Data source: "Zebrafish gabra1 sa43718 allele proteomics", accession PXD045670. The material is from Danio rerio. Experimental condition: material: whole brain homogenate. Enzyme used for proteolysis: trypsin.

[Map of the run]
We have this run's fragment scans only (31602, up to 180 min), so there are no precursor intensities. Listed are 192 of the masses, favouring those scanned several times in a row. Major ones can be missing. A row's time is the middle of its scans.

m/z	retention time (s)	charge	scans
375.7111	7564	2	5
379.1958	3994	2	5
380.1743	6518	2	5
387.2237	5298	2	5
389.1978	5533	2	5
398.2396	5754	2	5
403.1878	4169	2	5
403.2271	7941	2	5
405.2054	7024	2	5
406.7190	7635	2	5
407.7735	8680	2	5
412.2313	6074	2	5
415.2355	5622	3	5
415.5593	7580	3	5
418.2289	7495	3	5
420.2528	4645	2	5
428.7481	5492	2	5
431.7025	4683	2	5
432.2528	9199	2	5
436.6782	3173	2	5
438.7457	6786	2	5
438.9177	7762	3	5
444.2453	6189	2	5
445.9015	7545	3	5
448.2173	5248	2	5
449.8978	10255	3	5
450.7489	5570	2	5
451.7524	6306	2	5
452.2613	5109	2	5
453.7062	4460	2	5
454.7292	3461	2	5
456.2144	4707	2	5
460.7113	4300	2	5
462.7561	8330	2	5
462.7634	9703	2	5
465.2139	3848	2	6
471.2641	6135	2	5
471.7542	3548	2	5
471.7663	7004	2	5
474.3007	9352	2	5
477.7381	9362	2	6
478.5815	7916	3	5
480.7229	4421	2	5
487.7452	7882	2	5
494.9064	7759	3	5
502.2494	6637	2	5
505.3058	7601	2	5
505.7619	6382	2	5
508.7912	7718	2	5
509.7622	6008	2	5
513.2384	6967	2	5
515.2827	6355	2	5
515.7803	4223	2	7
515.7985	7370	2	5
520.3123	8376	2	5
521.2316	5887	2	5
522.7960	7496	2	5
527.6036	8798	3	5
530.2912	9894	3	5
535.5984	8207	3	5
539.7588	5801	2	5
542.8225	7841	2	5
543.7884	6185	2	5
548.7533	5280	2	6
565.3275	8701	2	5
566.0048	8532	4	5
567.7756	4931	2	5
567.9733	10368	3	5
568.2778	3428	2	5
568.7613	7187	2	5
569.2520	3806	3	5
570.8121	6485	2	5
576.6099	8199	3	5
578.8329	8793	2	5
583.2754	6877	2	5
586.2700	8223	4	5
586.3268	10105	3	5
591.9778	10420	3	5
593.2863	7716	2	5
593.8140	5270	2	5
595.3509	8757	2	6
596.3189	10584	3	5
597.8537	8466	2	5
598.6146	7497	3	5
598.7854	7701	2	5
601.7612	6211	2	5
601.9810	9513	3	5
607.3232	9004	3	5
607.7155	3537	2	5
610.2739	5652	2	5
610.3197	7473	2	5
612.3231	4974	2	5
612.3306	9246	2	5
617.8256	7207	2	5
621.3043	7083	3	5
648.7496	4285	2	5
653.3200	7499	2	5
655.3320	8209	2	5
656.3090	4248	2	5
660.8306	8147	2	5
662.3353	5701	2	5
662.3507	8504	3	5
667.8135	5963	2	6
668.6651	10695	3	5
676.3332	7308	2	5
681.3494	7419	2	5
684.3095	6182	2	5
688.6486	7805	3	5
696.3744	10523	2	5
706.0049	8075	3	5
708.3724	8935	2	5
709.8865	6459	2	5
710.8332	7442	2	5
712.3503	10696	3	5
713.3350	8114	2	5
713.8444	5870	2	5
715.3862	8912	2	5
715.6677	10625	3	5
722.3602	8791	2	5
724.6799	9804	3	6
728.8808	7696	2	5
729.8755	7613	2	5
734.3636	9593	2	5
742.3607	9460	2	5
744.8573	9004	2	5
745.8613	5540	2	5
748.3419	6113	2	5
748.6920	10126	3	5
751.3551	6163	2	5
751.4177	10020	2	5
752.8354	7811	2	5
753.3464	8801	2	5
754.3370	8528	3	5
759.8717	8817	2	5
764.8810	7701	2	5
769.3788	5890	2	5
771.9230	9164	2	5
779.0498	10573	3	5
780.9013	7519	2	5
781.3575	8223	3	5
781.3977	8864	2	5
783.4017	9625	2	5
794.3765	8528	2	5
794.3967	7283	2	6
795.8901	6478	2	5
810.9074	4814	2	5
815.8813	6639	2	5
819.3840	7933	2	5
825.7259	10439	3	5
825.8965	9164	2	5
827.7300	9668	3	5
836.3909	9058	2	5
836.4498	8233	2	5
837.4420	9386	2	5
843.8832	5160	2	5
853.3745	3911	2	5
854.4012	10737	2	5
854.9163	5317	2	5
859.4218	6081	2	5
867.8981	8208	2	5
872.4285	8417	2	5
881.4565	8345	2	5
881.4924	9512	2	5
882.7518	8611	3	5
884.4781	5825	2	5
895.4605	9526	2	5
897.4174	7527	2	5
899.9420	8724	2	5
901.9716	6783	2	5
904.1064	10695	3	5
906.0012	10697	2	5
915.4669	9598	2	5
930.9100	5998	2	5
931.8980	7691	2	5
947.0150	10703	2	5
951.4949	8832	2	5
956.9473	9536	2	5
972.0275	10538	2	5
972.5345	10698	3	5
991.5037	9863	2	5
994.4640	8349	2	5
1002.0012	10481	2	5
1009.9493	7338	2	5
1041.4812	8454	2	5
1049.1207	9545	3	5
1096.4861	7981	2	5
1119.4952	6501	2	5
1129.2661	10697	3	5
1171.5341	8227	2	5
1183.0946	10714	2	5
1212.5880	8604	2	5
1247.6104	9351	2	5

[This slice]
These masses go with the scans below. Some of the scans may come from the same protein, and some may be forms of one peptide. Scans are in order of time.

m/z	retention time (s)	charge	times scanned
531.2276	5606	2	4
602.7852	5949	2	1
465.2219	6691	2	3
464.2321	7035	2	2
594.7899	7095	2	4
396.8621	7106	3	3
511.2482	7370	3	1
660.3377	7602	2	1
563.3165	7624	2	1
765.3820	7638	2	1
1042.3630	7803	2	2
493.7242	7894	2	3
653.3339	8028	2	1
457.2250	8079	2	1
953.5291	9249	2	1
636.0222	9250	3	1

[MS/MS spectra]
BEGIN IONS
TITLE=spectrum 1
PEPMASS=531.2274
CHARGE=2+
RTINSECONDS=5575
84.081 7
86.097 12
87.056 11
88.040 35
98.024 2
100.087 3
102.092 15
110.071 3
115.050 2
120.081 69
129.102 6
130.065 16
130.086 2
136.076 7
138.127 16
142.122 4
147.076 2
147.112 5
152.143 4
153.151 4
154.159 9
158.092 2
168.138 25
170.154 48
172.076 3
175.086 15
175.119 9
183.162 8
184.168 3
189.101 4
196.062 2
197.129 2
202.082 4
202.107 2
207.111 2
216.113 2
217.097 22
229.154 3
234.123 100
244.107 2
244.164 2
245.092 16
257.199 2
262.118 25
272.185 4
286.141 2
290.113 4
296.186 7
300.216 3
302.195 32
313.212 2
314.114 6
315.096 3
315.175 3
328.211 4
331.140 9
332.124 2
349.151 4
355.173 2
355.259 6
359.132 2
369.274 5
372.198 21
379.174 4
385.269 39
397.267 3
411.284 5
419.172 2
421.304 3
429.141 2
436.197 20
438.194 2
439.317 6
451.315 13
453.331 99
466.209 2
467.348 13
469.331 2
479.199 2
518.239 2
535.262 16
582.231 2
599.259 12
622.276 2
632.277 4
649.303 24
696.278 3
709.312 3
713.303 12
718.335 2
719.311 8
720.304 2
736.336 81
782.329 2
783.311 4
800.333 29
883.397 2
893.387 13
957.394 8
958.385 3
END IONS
Call: NFSNYGGM(ox)R
Est. probability: 99%
Alternative assignments: none found
From: Crystallin, gamma M2d11 (crygm2d11, A7MC01)
Explained peaks: 175.119 y1; 379.174 y3; 436.197 y4; 599.259 y5; 713.303 y6; 800.333 y7; 262.118 b2; 349.151 b3; 158.092 y1-NH3; 315.175 y3-CH4SO; 372.198 y4-CH4SO; 419.172 y4-NH3; 535.262 y5-CH4SO; 582.231 y5-NH3; 649.303 y6-CH4SO; 696.278 y6-NH3; 736.336 y7-CH4SO; 782.329 y7-H2O; 783.311 y7-NH3; 244.107 b2-H2O; 245.092 b2-NH3; 331.140 b3-H2O; 332.124 b3-NH3; 87.056 a1; 234.123 a2; 120.081 imm F; 136.076 imm Y

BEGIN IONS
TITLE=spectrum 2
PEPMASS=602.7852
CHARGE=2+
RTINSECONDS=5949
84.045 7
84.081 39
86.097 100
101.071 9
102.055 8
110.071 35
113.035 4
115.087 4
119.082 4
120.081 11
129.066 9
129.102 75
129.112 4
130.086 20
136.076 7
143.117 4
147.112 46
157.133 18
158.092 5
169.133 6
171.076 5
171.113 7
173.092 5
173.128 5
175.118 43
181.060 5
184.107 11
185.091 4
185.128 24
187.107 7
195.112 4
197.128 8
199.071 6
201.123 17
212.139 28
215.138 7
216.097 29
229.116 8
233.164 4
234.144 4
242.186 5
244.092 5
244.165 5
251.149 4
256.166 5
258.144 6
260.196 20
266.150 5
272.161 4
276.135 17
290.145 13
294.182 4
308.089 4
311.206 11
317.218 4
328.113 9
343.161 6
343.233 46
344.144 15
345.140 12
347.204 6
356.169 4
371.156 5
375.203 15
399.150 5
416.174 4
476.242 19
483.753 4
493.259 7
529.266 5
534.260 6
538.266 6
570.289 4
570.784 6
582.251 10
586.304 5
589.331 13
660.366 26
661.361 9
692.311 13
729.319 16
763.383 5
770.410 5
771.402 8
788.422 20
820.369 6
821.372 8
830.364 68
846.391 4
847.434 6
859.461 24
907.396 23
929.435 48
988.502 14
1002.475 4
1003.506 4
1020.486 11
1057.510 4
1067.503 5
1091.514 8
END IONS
Call: M(ox)KVTFYEDR
Est. probability: 99%
Alternative assignments: none found
From: a variant or close relative of Crystallin, gamma M2d11 (crygm2d11, A7MC01)
Explained peaks: 175.118 y1; 290.145 y2; 582.251 y4; 729.319 y5; 830.364 y6; 929.435 y7; 529.266 y8(2+); 276.135 b2; 375.203 b3; 158.092 y1-NH3; 212.139 b2-CH4SO; 311.206 b3-CH4SO; 347.204 a3; 570.784 parent-CH4SO(2+); 84.045 imm E-H2O; 84.081 imm K-NH3; 102.055 imm E; 120.081 imm F; 129.112 imm R; 136.076 imm Y
Apparently also in the isolation window: TNEAQAIETAR/2 at m/z 602.30, with 216.097 b2; 345.140 b3; 416.174 b4; 476.242 y4; 589.331 y5; 660.366 y6; 788.422 y7; 859.461 y8; 988.502 y9

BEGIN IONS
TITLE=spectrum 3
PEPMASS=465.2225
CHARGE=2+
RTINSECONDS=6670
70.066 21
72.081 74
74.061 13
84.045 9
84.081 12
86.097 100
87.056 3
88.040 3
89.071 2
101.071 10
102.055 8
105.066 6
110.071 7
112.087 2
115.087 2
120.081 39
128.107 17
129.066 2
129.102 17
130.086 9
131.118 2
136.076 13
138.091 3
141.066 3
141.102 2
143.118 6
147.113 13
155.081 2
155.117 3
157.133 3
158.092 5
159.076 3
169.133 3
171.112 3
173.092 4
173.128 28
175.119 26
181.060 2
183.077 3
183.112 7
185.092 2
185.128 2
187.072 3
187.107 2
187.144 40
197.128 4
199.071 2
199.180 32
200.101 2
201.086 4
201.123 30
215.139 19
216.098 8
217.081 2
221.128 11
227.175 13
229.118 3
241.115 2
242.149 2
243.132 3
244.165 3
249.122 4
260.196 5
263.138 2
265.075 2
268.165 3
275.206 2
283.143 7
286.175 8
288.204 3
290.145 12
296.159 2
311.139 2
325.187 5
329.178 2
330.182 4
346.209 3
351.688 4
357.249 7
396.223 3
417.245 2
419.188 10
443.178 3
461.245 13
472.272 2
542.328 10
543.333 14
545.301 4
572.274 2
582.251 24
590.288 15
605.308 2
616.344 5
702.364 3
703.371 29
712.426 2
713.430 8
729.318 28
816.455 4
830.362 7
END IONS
Relative to scan 2, this peptide measures about 275.13 Da lighter. The peaks in common include that scan's y1, y2, y4, y5 and y6.
Call: VTFYEDR
Est. probability: 99%
Alternative assignments: none found
From: a variant or close relative of Crystallin, gamma M2d11 (crygm2d11, A7MC01)
Explained peaks: 175.119 y1; 290.145 y2; 419.188 y3; 582.251 y4; 729.318 y5; 830.362 y6; 201.123 b2; 158.092 y1-NH3; 183.112 b2-H2O; 330.182 b3-H2O; 173.128 a2; 72.081 imm V; 74.061 imm T; 84.045 imm E-H2O; 88.040 imm D; 102.055 imm E; 112.087 imm R-NH3; 120.081 imm F; 136.076 imm Y

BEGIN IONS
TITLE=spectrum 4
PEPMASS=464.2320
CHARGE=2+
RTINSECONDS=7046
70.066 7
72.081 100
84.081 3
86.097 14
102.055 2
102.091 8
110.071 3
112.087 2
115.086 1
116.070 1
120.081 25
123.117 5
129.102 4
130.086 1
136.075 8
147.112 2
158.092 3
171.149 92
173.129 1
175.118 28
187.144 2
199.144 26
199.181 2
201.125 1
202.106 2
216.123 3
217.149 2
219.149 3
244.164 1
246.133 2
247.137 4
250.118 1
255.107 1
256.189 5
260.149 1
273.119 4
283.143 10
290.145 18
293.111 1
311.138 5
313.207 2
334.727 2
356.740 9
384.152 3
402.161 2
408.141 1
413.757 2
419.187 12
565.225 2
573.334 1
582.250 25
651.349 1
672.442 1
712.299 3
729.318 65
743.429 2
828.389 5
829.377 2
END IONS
Call: VVFYEDR
Est. probability: 99%
Alternative assignments: none found
From: Crystallin, gamma M2d11 (crygm2d11, A7MC01)
Explained peaks: 175.118 y1; 290.145 y2; 419.187 y3; 582.250 y4; 729.318 y5; 828.389 y6; 199.144 b2; 158.092 y1-NH3; 273.119 y2-NH3; 402.161 y3-NH3; 565.225 y4-NH3; 171.149 a2; 283.143 int. FY-CO; 293.111 int. YE; 311.138 int. FY; 408.141 int. YED; 72.081 imm V; 102.055 imm E; 112.087 imm R-NH3; 120.081 imm F; 136.075 imm Y

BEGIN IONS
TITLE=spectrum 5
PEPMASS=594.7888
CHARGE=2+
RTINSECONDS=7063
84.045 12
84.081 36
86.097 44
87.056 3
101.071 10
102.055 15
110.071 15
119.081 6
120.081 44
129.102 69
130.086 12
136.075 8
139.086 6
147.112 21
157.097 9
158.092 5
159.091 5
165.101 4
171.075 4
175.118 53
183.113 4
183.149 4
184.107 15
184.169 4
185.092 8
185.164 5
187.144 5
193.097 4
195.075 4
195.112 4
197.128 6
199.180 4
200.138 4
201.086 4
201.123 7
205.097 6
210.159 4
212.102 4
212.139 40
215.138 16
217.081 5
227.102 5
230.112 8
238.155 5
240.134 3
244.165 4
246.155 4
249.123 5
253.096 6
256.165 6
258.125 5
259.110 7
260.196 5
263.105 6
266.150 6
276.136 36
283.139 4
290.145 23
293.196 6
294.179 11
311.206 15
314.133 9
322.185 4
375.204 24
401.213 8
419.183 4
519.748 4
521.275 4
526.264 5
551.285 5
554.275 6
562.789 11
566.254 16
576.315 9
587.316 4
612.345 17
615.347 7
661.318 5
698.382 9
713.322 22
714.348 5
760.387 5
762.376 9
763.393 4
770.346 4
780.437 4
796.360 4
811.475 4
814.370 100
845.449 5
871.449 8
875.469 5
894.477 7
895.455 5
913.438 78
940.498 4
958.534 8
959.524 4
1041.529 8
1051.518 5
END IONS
Call: M(ox)KVTFFEDR
Est. probability: 99%
Alternative assignments: none found
From: a variant or close relative of Crystallin, gamma M2d11 (crygm2d11, A7MC01)
Explained peaks: 175.118 y1; 290.145 y2; 419.183 y3; 566.254 y4; 713.322 y5; 814.370 y6; 913.438 y7; 1041.529 y8; 521.275 y8(2+); 276.136 b2; 375.204 b3; 158.092 y1-NH3; 796.360 y6-H2O; 212.139 b2-CH4SO; 258.125 b2-H2O; 259.110 b2-NH3; 311.206 b3-CH4SO; 562.789 parent-CH4SO(2+); 84.045 imm E-H2O; 84.081 imm K-NH3; 102.055 imm E; 120.081 imm F

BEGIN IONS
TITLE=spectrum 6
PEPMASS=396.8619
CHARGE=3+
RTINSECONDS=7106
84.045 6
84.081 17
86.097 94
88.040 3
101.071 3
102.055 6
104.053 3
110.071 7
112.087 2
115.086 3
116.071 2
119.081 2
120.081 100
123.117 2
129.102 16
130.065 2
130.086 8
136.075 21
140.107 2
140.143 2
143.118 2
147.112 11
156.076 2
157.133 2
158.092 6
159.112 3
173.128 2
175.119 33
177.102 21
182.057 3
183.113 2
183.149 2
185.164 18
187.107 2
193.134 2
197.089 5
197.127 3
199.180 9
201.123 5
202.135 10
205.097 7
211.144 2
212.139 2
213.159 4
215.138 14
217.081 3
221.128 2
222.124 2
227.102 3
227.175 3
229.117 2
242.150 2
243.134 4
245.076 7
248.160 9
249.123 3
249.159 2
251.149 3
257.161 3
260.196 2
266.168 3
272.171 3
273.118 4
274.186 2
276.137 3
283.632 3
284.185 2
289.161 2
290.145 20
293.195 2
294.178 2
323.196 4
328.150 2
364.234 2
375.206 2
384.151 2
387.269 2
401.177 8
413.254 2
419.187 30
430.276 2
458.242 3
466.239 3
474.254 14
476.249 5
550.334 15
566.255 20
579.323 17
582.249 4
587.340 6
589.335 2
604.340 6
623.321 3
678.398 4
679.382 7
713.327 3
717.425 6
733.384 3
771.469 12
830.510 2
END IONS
The same neutral mass as scan 5, at another charge. Shared peaks include that scan's b2, b3, y1, y2, y3, y4 and y5.
Call: M(ox)KVTFFEDR
Est. probability: 99%
Alternative assignments: none found
From: a variant or close relative of Crystallin, gamma M2d11 (crygm2d11, A7MC01)
Explained peaks: 175.119 y1; 290.145 y2; 419.187 y3; 566.255 y4; 283.632 y4(2+); 713.327 y5; 276.137 b2; 375.206 b3; 476.249 b4; 623.321 b5; 158.092 y1-NH3; 273.118 y2-NH3; 401.177 y3-H2O; 212.139 b2-CH4SO; 458.242 b4-H2O; 84.045 imm E-H2O; 84.081 imm K-NH3; 88.040 imm D; 102.055 imm E; 104.053 imm M; 112.087 imm R-NH3; 120.081 imm F

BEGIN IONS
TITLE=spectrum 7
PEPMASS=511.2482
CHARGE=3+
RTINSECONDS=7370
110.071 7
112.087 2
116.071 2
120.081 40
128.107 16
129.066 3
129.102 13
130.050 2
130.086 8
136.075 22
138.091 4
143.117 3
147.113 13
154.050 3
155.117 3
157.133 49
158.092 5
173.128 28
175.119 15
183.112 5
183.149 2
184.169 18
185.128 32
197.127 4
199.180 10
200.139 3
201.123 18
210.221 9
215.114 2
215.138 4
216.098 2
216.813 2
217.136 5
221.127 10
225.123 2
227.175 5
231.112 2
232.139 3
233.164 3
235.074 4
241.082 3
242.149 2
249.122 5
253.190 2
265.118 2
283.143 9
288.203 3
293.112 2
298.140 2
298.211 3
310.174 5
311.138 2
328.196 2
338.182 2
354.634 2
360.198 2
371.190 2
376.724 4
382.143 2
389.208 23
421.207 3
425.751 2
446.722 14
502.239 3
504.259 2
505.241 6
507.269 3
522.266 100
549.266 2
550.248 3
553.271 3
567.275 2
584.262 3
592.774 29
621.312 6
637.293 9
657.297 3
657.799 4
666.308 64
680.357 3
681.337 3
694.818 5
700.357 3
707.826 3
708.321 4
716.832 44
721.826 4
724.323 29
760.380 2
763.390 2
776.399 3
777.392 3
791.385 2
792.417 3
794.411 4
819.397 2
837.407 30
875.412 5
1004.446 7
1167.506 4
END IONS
Call: VTFYEDRNFQGR
Est. probability: 99%
Alternative assignments: none found
From: a variant or close relative of Crystallin, gamma M2d11 (crygm2d11, A7MC01)
Explained peaks: 175.119 y1; 232.139 y2; 360.198 y3; 507.269 y4; 621.312 y5; 389.208 y6(2+); 446.722 y7(2+); 592.774 y9(2+); 666.308 y10(2+); 716.832 y11(2+); 201.123 b2; 158.092 y1-NH3; 215.114 y2-NH3; 760.380 y6-NH3; 875.412 y7-NH3; 1004.446 y8-NH3; 502.239 y8-H2O(2+); 1167.506 y9-NH3; 584.262 y9-NH3(2+); 657.297 y10-H2O(2+); 657.799 y10-NH3(2+); 707.826 y11-H2O(2+); 708.321 y11-NH3(2+); 183.112 b2-H2O; 173.128 a2; 505.241 parent-H2O(3+); 221.127 int. TF-CO; 231.112 int. TF-H2O; 249.122 int. TF; 265.118 int. YE-CO; 283.143 int. FY-CO; 293.112 int. YE; 311.138 int. FY; 112.087 imm R-NH3; 120.081 imm F; 136.075 imm Y
Apparently also in the isolation window: ALLSDPSYR/2 at m/z 511.27, with 185.128 b2; 298.211 b3; 338.182 y2; 522.266 y4; 637.293 y5; 724.323 y6; 837.407 y7

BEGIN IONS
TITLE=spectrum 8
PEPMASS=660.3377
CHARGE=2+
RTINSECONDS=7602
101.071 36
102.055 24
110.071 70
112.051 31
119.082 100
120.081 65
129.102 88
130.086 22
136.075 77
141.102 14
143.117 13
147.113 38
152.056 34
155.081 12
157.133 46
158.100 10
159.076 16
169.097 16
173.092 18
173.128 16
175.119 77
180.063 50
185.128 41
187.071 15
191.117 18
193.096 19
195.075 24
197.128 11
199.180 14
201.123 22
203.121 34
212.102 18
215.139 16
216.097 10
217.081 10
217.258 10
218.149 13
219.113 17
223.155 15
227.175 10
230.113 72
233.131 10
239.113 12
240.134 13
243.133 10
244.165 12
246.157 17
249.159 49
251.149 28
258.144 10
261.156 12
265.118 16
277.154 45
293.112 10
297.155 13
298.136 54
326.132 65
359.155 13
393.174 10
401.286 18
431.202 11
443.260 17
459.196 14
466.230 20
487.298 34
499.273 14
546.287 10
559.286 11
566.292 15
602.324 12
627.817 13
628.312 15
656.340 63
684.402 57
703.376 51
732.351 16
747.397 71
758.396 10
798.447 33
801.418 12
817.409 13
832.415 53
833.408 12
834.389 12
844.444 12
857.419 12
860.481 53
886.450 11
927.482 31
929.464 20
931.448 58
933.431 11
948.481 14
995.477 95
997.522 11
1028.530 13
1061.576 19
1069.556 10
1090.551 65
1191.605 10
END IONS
Call: TQYENPVLEAR
Est. probability: 90%
Alternative assignments: none found
From: a variant or close relative of Membrane-associated guanylate kinase, WW and PDZ domain-containing protein 1 (magi1b, A0A8M2B284)
Explained peaks: 175.119 y1; 246.157 y2; 684.402 y6; 798.447 y7; 927.482 y8; 1090.551 y9; 230.113 b2; 393.174 b3; 212.102 b2-H2O; 101.071 imm Q; 102.055 imm E; 136.075 imm Y

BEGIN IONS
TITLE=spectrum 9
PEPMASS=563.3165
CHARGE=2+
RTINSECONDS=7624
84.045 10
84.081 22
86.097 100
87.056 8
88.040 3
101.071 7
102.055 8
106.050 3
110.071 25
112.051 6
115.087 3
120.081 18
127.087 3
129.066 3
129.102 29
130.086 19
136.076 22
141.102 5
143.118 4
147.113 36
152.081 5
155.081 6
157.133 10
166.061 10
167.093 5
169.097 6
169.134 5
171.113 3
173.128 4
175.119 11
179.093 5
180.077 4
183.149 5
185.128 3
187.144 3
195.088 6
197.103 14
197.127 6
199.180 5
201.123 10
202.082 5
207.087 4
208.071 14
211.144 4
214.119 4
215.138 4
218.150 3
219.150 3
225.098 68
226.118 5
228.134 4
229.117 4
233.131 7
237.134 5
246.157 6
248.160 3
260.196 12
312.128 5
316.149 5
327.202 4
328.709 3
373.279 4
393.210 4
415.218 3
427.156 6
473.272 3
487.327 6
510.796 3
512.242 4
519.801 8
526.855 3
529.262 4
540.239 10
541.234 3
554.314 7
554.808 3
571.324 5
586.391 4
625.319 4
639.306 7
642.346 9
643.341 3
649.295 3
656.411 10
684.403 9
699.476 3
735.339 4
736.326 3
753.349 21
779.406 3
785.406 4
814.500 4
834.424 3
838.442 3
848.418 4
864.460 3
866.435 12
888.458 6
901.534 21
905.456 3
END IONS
Call: SHSDIVNLIK
Est. probability: 99%
Alternative assignments: none found
From: Membrane-associated guanylate kinase, WW and PDZ domain-containing protein 1 (magi1b, A0A8M2B284)
Explained peaks: 147.113 y1; 260.196 y2; 373.279 y3; 487.327 y4; 586.391 y5; 699.476 y6; 814.500 y7; 901.534 y8; 519.801 y9(2+); 225.098 b2; 312.128 b3; 427.156 b4; 540.239 b5; 639.306 b6; 753.349 b7; 866.435 b8; 129.102 y1-H2O; 130.086 y1-NH3; 510.796 y9-H2O(2+); 207.087 b2-H2O; 735.339 b7-H2O; 736.326 b7-NH3; 848.418 b8-H2O; 197.103 a2; 512.242 a5; 838.442 a8; 554.314 parent-H2O(2+); 554.808 parent-NH3(2+); 201.123 int. DI-CO; 214.119 int. VN; 228.134 int. NL; 229.117 int. DI; 316.149 int. SDI; 327.202 int. IVN; 415.218 int. SDIV; 84.081 imm K-NH3; 86.097 imm L/I; 87.056 imm N; 88.040 imm D; 110.071 imm H

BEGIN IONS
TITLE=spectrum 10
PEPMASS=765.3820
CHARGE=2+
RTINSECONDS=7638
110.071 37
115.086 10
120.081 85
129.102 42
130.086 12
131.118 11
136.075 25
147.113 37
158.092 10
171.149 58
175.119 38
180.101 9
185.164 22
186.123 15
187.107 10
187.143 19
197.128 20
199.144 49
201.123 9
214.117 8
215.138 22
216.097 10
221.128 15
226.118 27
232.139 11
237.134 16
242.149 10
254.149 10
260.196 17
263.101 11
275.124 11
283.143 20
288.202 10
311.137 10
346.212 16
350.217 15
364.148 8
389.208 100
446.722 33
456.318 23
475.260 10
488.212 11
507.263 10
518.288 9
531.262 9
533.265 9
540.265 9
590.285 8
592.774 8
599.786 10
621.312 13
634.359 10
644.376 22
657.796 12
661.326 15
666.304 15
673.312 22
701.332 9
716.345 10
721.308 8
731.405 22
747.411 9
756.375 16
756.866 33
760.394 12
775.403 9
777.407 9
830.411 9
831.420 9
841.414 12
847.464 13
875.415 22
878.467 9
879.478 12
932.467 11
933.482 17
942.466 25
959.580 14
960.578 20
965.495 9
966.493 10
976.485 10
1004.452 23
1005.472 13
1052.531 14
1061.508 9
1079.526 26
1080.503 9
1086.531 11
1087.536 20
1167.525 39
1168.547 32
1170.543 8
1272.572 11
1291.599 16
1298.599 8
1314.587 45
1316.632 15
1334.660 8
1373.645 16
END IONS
Call: VVFYEDRNFQGR
Est. probability: 99%
Alternative assignments: none found
From: Crystallin, gamma M2d11 (crygm2d11, A7MC01)
Explained peaks: 175.119 y1; 232.139 y2; 507.263 y4; 621.312 y5; 777.407 y6; 389.208 y6(2+); 446.722 y7(2+); 592.774 y9(2+); 666.304 y10(2+); 199.144 b2; 346.212 b3; 1170.543 b9; 1298.599 b10; 158.092 y1-NH3; 875.415 y7-NH3; 1004.452 y8-NH3; 1167.525 y9-NH3; 1314.587 y10-NH3; 657.796 y10-NH3(2+); 1005.472 b8-H2O; 171.149 a2; 756.375 parent-H2O(2+); 756.866 parent-NH3(2+); 120.081 imm F; 136.075 imm Y
Apparently also in the isolation window: LTFDSSFSPNTGKK/2 at m/z 764.88, with 147.113 y1; 215.138 b2; 731.405 y7; 878.467 y8; 965.495 y9; 1052.531 y10

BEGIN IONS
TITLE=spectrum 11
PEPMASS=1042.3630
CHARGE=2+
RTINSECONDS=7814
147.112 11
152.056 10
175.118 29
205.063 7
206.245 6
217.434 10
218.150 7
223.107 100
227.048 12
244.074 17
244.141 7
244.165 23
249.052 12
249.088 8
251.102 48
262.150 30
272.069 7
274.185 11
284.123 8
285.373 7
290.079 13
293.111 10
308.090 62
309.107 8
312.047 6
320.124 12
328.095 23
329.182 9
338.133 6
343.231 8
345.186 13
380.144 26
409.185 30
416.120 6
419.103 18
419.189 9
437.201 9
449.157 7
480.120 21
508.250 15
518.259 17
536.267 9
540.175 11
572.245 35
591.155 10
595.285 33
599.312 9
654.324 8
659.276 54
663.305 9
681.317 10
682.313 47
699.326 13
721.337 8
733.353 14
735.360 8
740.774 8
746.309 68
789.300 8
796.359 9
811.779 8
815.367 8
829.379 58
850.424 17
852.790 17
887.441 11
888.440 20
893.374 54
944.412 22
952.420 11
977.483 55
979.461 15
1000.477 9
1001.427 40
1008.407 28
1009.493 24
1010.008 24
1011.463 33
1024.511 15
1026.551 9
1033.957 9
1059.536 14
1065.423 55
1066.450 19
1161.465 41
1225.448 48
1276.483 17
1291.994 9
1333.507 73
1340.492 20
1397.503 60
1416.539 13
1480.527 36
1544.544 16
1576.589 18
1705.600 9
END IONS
Call: SYEC(cam)M(ox)GDC(cam)GDFSSYM(ox)SR
Est. probability: 99%
Alternative assignments: none found
From: Crystallin, gamma M2d11 (crygm2d11, A7MC01)
Explained peaks: 175.118 y1; 262.150 y2; 409.185 y3; 572.245 y4; 659.276 y5; 746.309 y6; 893.374 y7; 1008.407 y8; 1065.423 y9; 1225.448 y10; 1340.492 y11; 1397.503 y12; 1544.544 y13; 852.790 y14(2+); 251.102 b2; 380.144 b3; 540.175 b4; 244.141 y2-H2O; 345.186 y3-CH4SO; 508.250 y4-CH4SO; 595.285 y5-CH4SO; 682.313 y6-CH4SO; 829.379 y7-CH4SO; 944.412 y8-CH4SO; 1001.427 y9-CH4SO; 1161.465 y10-CH4SO; 1276.483 y11-CH4SO; 1333.507 y12-CH4SO; 223.107 a2; 320.124 int. GDF; 338.133 int. SSY; 480.120 int. C(cam)M(ox)GD

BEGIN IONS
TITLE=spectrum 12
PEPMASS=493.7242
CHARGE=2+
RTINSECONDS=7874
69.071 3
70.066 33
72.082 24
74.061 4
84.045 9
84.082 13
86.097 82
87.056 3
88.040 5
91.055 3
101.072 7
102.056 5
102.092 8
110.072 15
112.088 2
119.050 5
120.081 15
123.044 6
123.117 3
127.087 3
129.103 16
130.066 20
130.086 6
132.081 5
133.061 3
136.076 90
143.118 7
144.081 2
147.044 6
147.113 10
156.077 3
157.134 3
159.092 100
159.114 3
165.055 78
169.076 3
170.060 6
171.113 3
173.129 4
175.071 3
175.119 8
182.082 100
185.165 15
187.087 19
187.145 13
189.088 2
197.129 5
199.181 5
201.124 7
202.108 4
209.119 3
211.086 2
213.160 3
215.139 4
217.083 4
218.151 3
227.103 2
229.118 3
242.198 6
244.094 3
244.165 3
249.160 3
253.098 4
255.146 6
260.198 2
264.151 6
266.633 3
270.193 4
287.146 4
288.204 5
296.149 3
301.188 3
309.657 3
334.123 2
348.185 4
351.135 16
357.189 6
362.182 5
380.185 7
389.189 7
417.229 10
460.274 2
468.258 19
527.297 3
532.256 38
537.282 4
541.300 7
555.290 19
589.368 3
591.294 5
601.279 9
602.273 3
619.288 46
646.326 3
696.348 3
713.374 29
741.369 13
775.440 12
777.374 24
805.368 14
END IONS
Call: RIM(ox)DSWY
Est. probability: 98%
Alternative assignments: none found
From: Crystallin, gamma M2d11 (crygm2d11, A7MC01)
Explained peaks: 182.082 y1; 270.193 b2; 417.229 b3; 532.256 b4; 266.633 b4(2+); 619.288 b5; 805.368 b6; 468.258 b4-CH4SO; 555.290 b5-CH4SO; 601.279 b5-H2O; 741.369 b6-CH4SO; 242.198 a2; 591.294 a5; 777.374 a6; 86.097 imm L/I; 88.040 imm D; 112.088 imm R-NH3; 136.076 imm Y; 159.092 imm W

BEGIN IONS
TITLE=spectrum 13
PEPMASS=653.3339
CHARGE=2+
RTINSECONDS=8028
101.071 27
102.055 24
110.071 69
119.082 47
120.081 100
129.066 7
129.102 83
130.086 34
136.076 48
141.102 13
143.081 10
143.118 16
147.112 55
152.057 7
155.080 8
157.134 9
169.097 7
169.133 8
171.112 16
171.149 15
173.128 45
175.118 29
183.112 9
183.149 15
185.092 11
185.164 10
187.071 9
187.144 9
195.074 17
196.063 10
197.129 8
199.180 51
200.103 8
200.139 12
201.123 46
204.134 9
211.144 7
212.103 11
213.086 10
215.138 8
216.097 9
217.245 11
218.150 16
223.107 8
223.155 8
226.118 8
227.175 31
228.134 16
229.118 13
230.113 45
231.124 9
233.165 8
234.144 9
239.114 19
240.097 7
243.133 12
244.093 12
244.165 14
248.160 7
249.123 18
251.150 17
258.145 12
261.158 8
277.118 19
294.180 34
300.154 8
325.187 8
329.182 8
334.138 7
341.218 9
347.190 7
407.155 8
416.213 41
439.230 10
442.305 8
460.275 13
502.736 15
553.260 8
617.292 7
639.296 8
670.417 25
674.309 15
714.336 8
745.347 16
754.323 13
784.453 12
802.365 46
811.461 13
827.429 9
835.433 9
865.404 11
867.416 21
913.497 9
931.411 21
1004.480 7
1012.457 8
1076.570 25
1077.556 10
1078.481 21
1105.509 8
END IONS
Call: TQYENPILEAK
Est. probability: 90%
Alternative assignments: none found
From: Membrane-associated guanylate kinase, WW and PDZ domain-containing protein 1 (magi1b, A0A8M2B284)
Explained peaks: 147.112 y1; 218.150 y2; 347.190 y3; 460.275 y4; 670.417 y6; 784.453 y7; 913.497 y8; 1076.570 y9; 230.113 b2; 129.102 y1-H2O; 130.086 y1-NH3; 200.139 y2-H2O; 201.123 y2-NH3; 329.182 y3-H2O; 212.103 b2-H2O; 213.086 b2-NH3; 325.187 int. NPI; 407.155 int. YEN; 101.071 imm Q; 102.055 imm E; 136.076 imm Y
Apparently also in the isolation window: LLFEGAGSNPGDK/2 at m/z 652.83, with 227.175 b2; 416.213 y4; 617.292 y6; 674.309 y7; 745.347 y8; 802.365 y9; 931.411 y10; 1078.481 y11

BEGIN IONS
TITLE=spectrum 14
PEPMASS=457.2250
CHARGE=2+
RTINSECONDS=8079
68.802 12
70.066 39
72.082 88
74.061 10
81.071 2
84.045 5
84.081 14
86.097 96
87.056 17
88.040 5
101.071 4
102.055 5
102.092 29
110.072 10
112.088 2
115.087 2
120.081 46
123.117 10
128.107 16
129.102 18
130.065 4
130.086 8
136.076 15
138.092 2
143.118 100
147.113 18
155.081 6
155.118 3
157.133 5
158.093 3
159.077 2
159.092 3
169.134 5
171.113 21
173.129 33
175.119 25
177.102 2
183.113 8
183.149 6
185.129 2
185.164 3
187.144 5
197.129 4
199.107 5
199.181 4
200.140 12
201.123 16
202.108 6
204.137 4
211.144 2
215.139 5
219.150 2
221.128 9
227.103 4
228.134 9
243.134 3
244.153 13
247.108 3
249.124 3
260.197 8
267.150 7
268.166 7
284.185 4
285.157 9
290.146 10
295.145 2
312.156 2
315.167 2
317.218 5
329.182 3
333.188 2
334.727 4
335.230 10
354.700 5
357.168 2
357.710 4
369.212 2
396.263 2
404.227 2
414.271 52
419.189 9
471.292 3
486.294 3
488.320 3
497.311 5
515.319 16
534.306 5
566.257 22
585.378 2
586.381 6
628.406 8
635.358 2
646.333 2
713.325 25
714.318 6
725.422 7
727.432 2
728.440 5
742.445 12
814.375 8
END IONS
Relative to scan 5, this peptide measures about 275.13 Da lighter. Shared peaks include scan 5's y1, y2, y3, y4, y5 and y6.
Call: VTFFEDR
Est. probability: 99%
Alternative assignments: none found
From: a variant or close relative of Crystallin, gamma M2d11 (crygm2d11, A7MC01)
Explained peaks: 175.119 y1; 290.146 y2; 419.189 y3; 566.257 y4; 713.325 y5; 357.168 y5(2+); 814.375 y6; 201.123 b2; 158.093 y1-NH3; 183.113 b2-H2O; 173.129 a2; 72.082 imm V; 74.061 imm T; 84.045 imm E-H2O; 88.040 imm D; 102.055 imm E; 112.088 imm R-NH3; 120.081 imm F

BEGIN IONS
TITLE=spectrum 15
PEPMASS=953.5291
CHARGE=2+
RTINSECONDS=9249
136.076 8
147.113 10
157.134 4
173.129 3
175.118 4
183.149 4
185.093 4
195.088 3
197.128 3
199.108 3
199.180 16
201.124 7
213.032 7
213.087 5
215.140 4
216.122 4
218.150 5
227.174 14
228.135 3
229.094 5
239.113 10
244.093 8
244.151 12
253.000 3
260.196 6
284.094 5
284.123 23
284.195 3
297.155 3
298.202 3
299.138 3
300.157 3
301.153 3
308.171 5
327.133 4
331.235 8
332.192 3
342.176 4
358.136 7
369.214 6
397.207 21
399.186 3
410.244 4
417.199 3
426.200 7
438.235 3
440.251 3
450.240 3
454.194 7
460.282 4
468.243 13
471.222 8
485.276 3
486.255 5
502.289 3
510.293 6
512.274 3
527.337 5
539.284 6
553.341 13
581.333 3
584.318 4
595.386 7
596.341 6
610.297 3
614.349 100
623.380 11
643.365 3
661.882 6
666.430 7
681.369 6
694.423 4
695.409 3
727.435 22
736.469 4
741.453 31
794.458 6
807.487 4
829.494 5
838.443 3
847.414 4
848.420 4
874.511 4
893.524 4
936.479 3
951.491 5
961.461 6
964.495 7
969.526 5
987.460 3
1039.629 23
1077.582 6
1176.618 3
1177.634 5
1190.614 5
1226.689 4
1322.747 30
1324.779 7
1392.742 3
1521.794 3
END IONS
Call: ILGGNEPGEPIYIGHIVK
Est. probability: 98%
Alternative assignments: none found
From: Membrane-associated guanylate kinase, WW and PDZ domain-containing protein 1 (magi1b, A0A8M2B284)
Explained peaks: 147.113 y1; 553.341 y5; 666.430 y6; 829.494 y7; 1039.629 y9; 1322.747 y12; 661.882 y12(2+); 227.174 b2; 284.195 b3; 681.369 b7; 438.235 b5-NH3; 1392.742 b14-H2O; 199.180 a2; 228.135 int. LGG; 229.094 int. GGN; 284.123 int. EPG; 308.171 int. IGH; 342.176 int. LGGN; 358.136 int. GGNE; 397.207 int. GEPI; 136.076 imm Y

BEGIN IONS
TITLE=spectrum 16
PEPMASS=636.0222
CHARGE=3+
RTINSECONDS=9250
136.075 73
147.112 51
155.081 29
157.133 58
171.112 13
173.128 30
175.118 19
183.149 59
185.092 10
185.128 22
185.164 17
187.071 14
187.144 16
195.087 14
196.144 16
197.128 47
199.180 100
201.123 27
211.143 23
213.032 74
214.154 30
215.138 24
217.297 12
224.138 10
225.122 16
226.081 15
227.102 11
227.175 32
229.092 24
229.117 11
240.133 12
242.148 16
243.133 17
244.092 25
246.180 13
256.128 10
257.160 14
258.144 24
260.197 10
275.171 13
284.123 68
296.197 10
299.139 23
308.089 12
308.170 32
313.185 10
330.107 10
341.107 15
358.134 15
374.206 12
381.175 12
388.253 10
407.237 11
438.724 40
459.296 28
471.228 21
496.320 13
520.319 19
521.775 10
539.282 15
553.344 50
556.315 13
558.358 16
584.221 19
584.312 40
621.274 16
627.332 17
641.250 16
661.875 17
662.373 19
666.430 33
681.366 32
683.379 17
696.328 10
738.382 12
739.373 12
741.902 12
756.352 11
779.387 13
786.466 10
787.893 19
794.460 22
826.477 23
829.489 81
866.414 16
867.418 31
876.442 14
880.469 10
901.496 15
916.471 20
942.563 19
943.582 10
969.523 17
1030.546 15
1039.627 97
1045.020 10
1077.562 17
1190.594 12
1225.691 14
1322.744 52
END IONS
The same neutral mass as scan 15, at another charge and at about the same time. The peaks in common include that scan's b2, y1, y5, y6, y7, y9, y12 and y12(2+).
Call: ILGGNEPGEPIYIGHIVK
Est. probability: 99%
Alternative assignments: none found
From: Membrane-associated guanylate kinase, WW and PDZ domain-containing protein 1 (magi1b, A0A8M2B284)
Explained peaks: 147.112 y1; 246.180 y2; 496.320 y4; 553.344 y5; 666.430 y6; 829.489 y7; 1039.627 y9; 520.319 y9(2+); 1225.691 y11; 1322.744 y12; 661.875 y12(2+); 227.175 b2; 738.382 b8; 867.418 b9; 1077.562 b11; 880.469 b17(2+); 199.180 a2; 229.092 int. GGN; 284.123 int. EPG; 308.170 int. IGH; 358.134 int. GGNE; 374.206 int. PIY; 381.175 int. PGEP; 407.237 int. GHIV; 681.366 int. PIYIGH; 136.075 imm Y; 662.373 y12(2+)+i
Apparently also in the isolation window: QLEDDLVALQK/2 at m/z 636.34, with 242.148 b2; 275.171 y2; 388.253 y3; 558.358 y5; 786.466 y7; 901.496 y8; 1030.546 y9

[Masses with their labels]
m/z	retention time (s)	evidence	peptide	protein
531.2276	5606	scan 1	NFSNYGGM(ox)R	crygm2d11
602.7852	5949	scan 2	M(ox)KVTFYEDR	a variant or close relative of crygm2d11
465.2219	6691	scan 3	VTFYEDR	a variant or close relative of crygm2d11
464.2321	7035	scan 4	VVFYEDR	crygm2d11
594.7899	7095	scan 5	M(ox)KVTFFEDR	a variant or close relative of crygm2d11
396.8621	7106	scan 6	M(ox)KVTFFEDR	a variant or close relative of crygm2d11
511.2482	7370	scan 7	VTFYEDRNFQGR	a variant or close relative of crygm2d11
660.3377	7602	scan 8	TQYENPVLEAR	a variant or close relative of magi1b
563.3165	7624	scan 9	SHSDIVNLIK	magi1b
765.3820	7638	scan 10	VVFYEDRNFQGR	crygm2d11
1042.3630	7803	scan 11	SYEC(cam)M(ox)GDC(cam)GDFSSYM(ox)SR	crygm2d11
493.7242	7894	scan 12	RIM(ox)DSWY	crygm2d11
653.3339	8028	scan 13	TQYENPILEAK	magi1b
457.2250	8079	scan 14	VTFFEDR	a variant or close relative of crygm2d11
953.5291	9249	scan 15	ILGGNEPGEPIYIGHIVK	magi1b
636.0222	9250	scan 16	ILGGNEPGEPIYIGHIVK	magi1b

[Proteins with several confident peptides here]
- Scans 1, 2, 3, 4, 5, 6, 7, 10, 11, 12 and 14: 10 peptides of Crystallin, gamma M2d11 (crygm2d11, A7MC01) or of its close relatives.
- Scans 8, 9, 13, 15 and 16: 4 peptides of Membrane-associated guanylate kinase, WW and PDZ domain-containing protein 1 (magi1b, A0A8M2B284) or of its close relatives.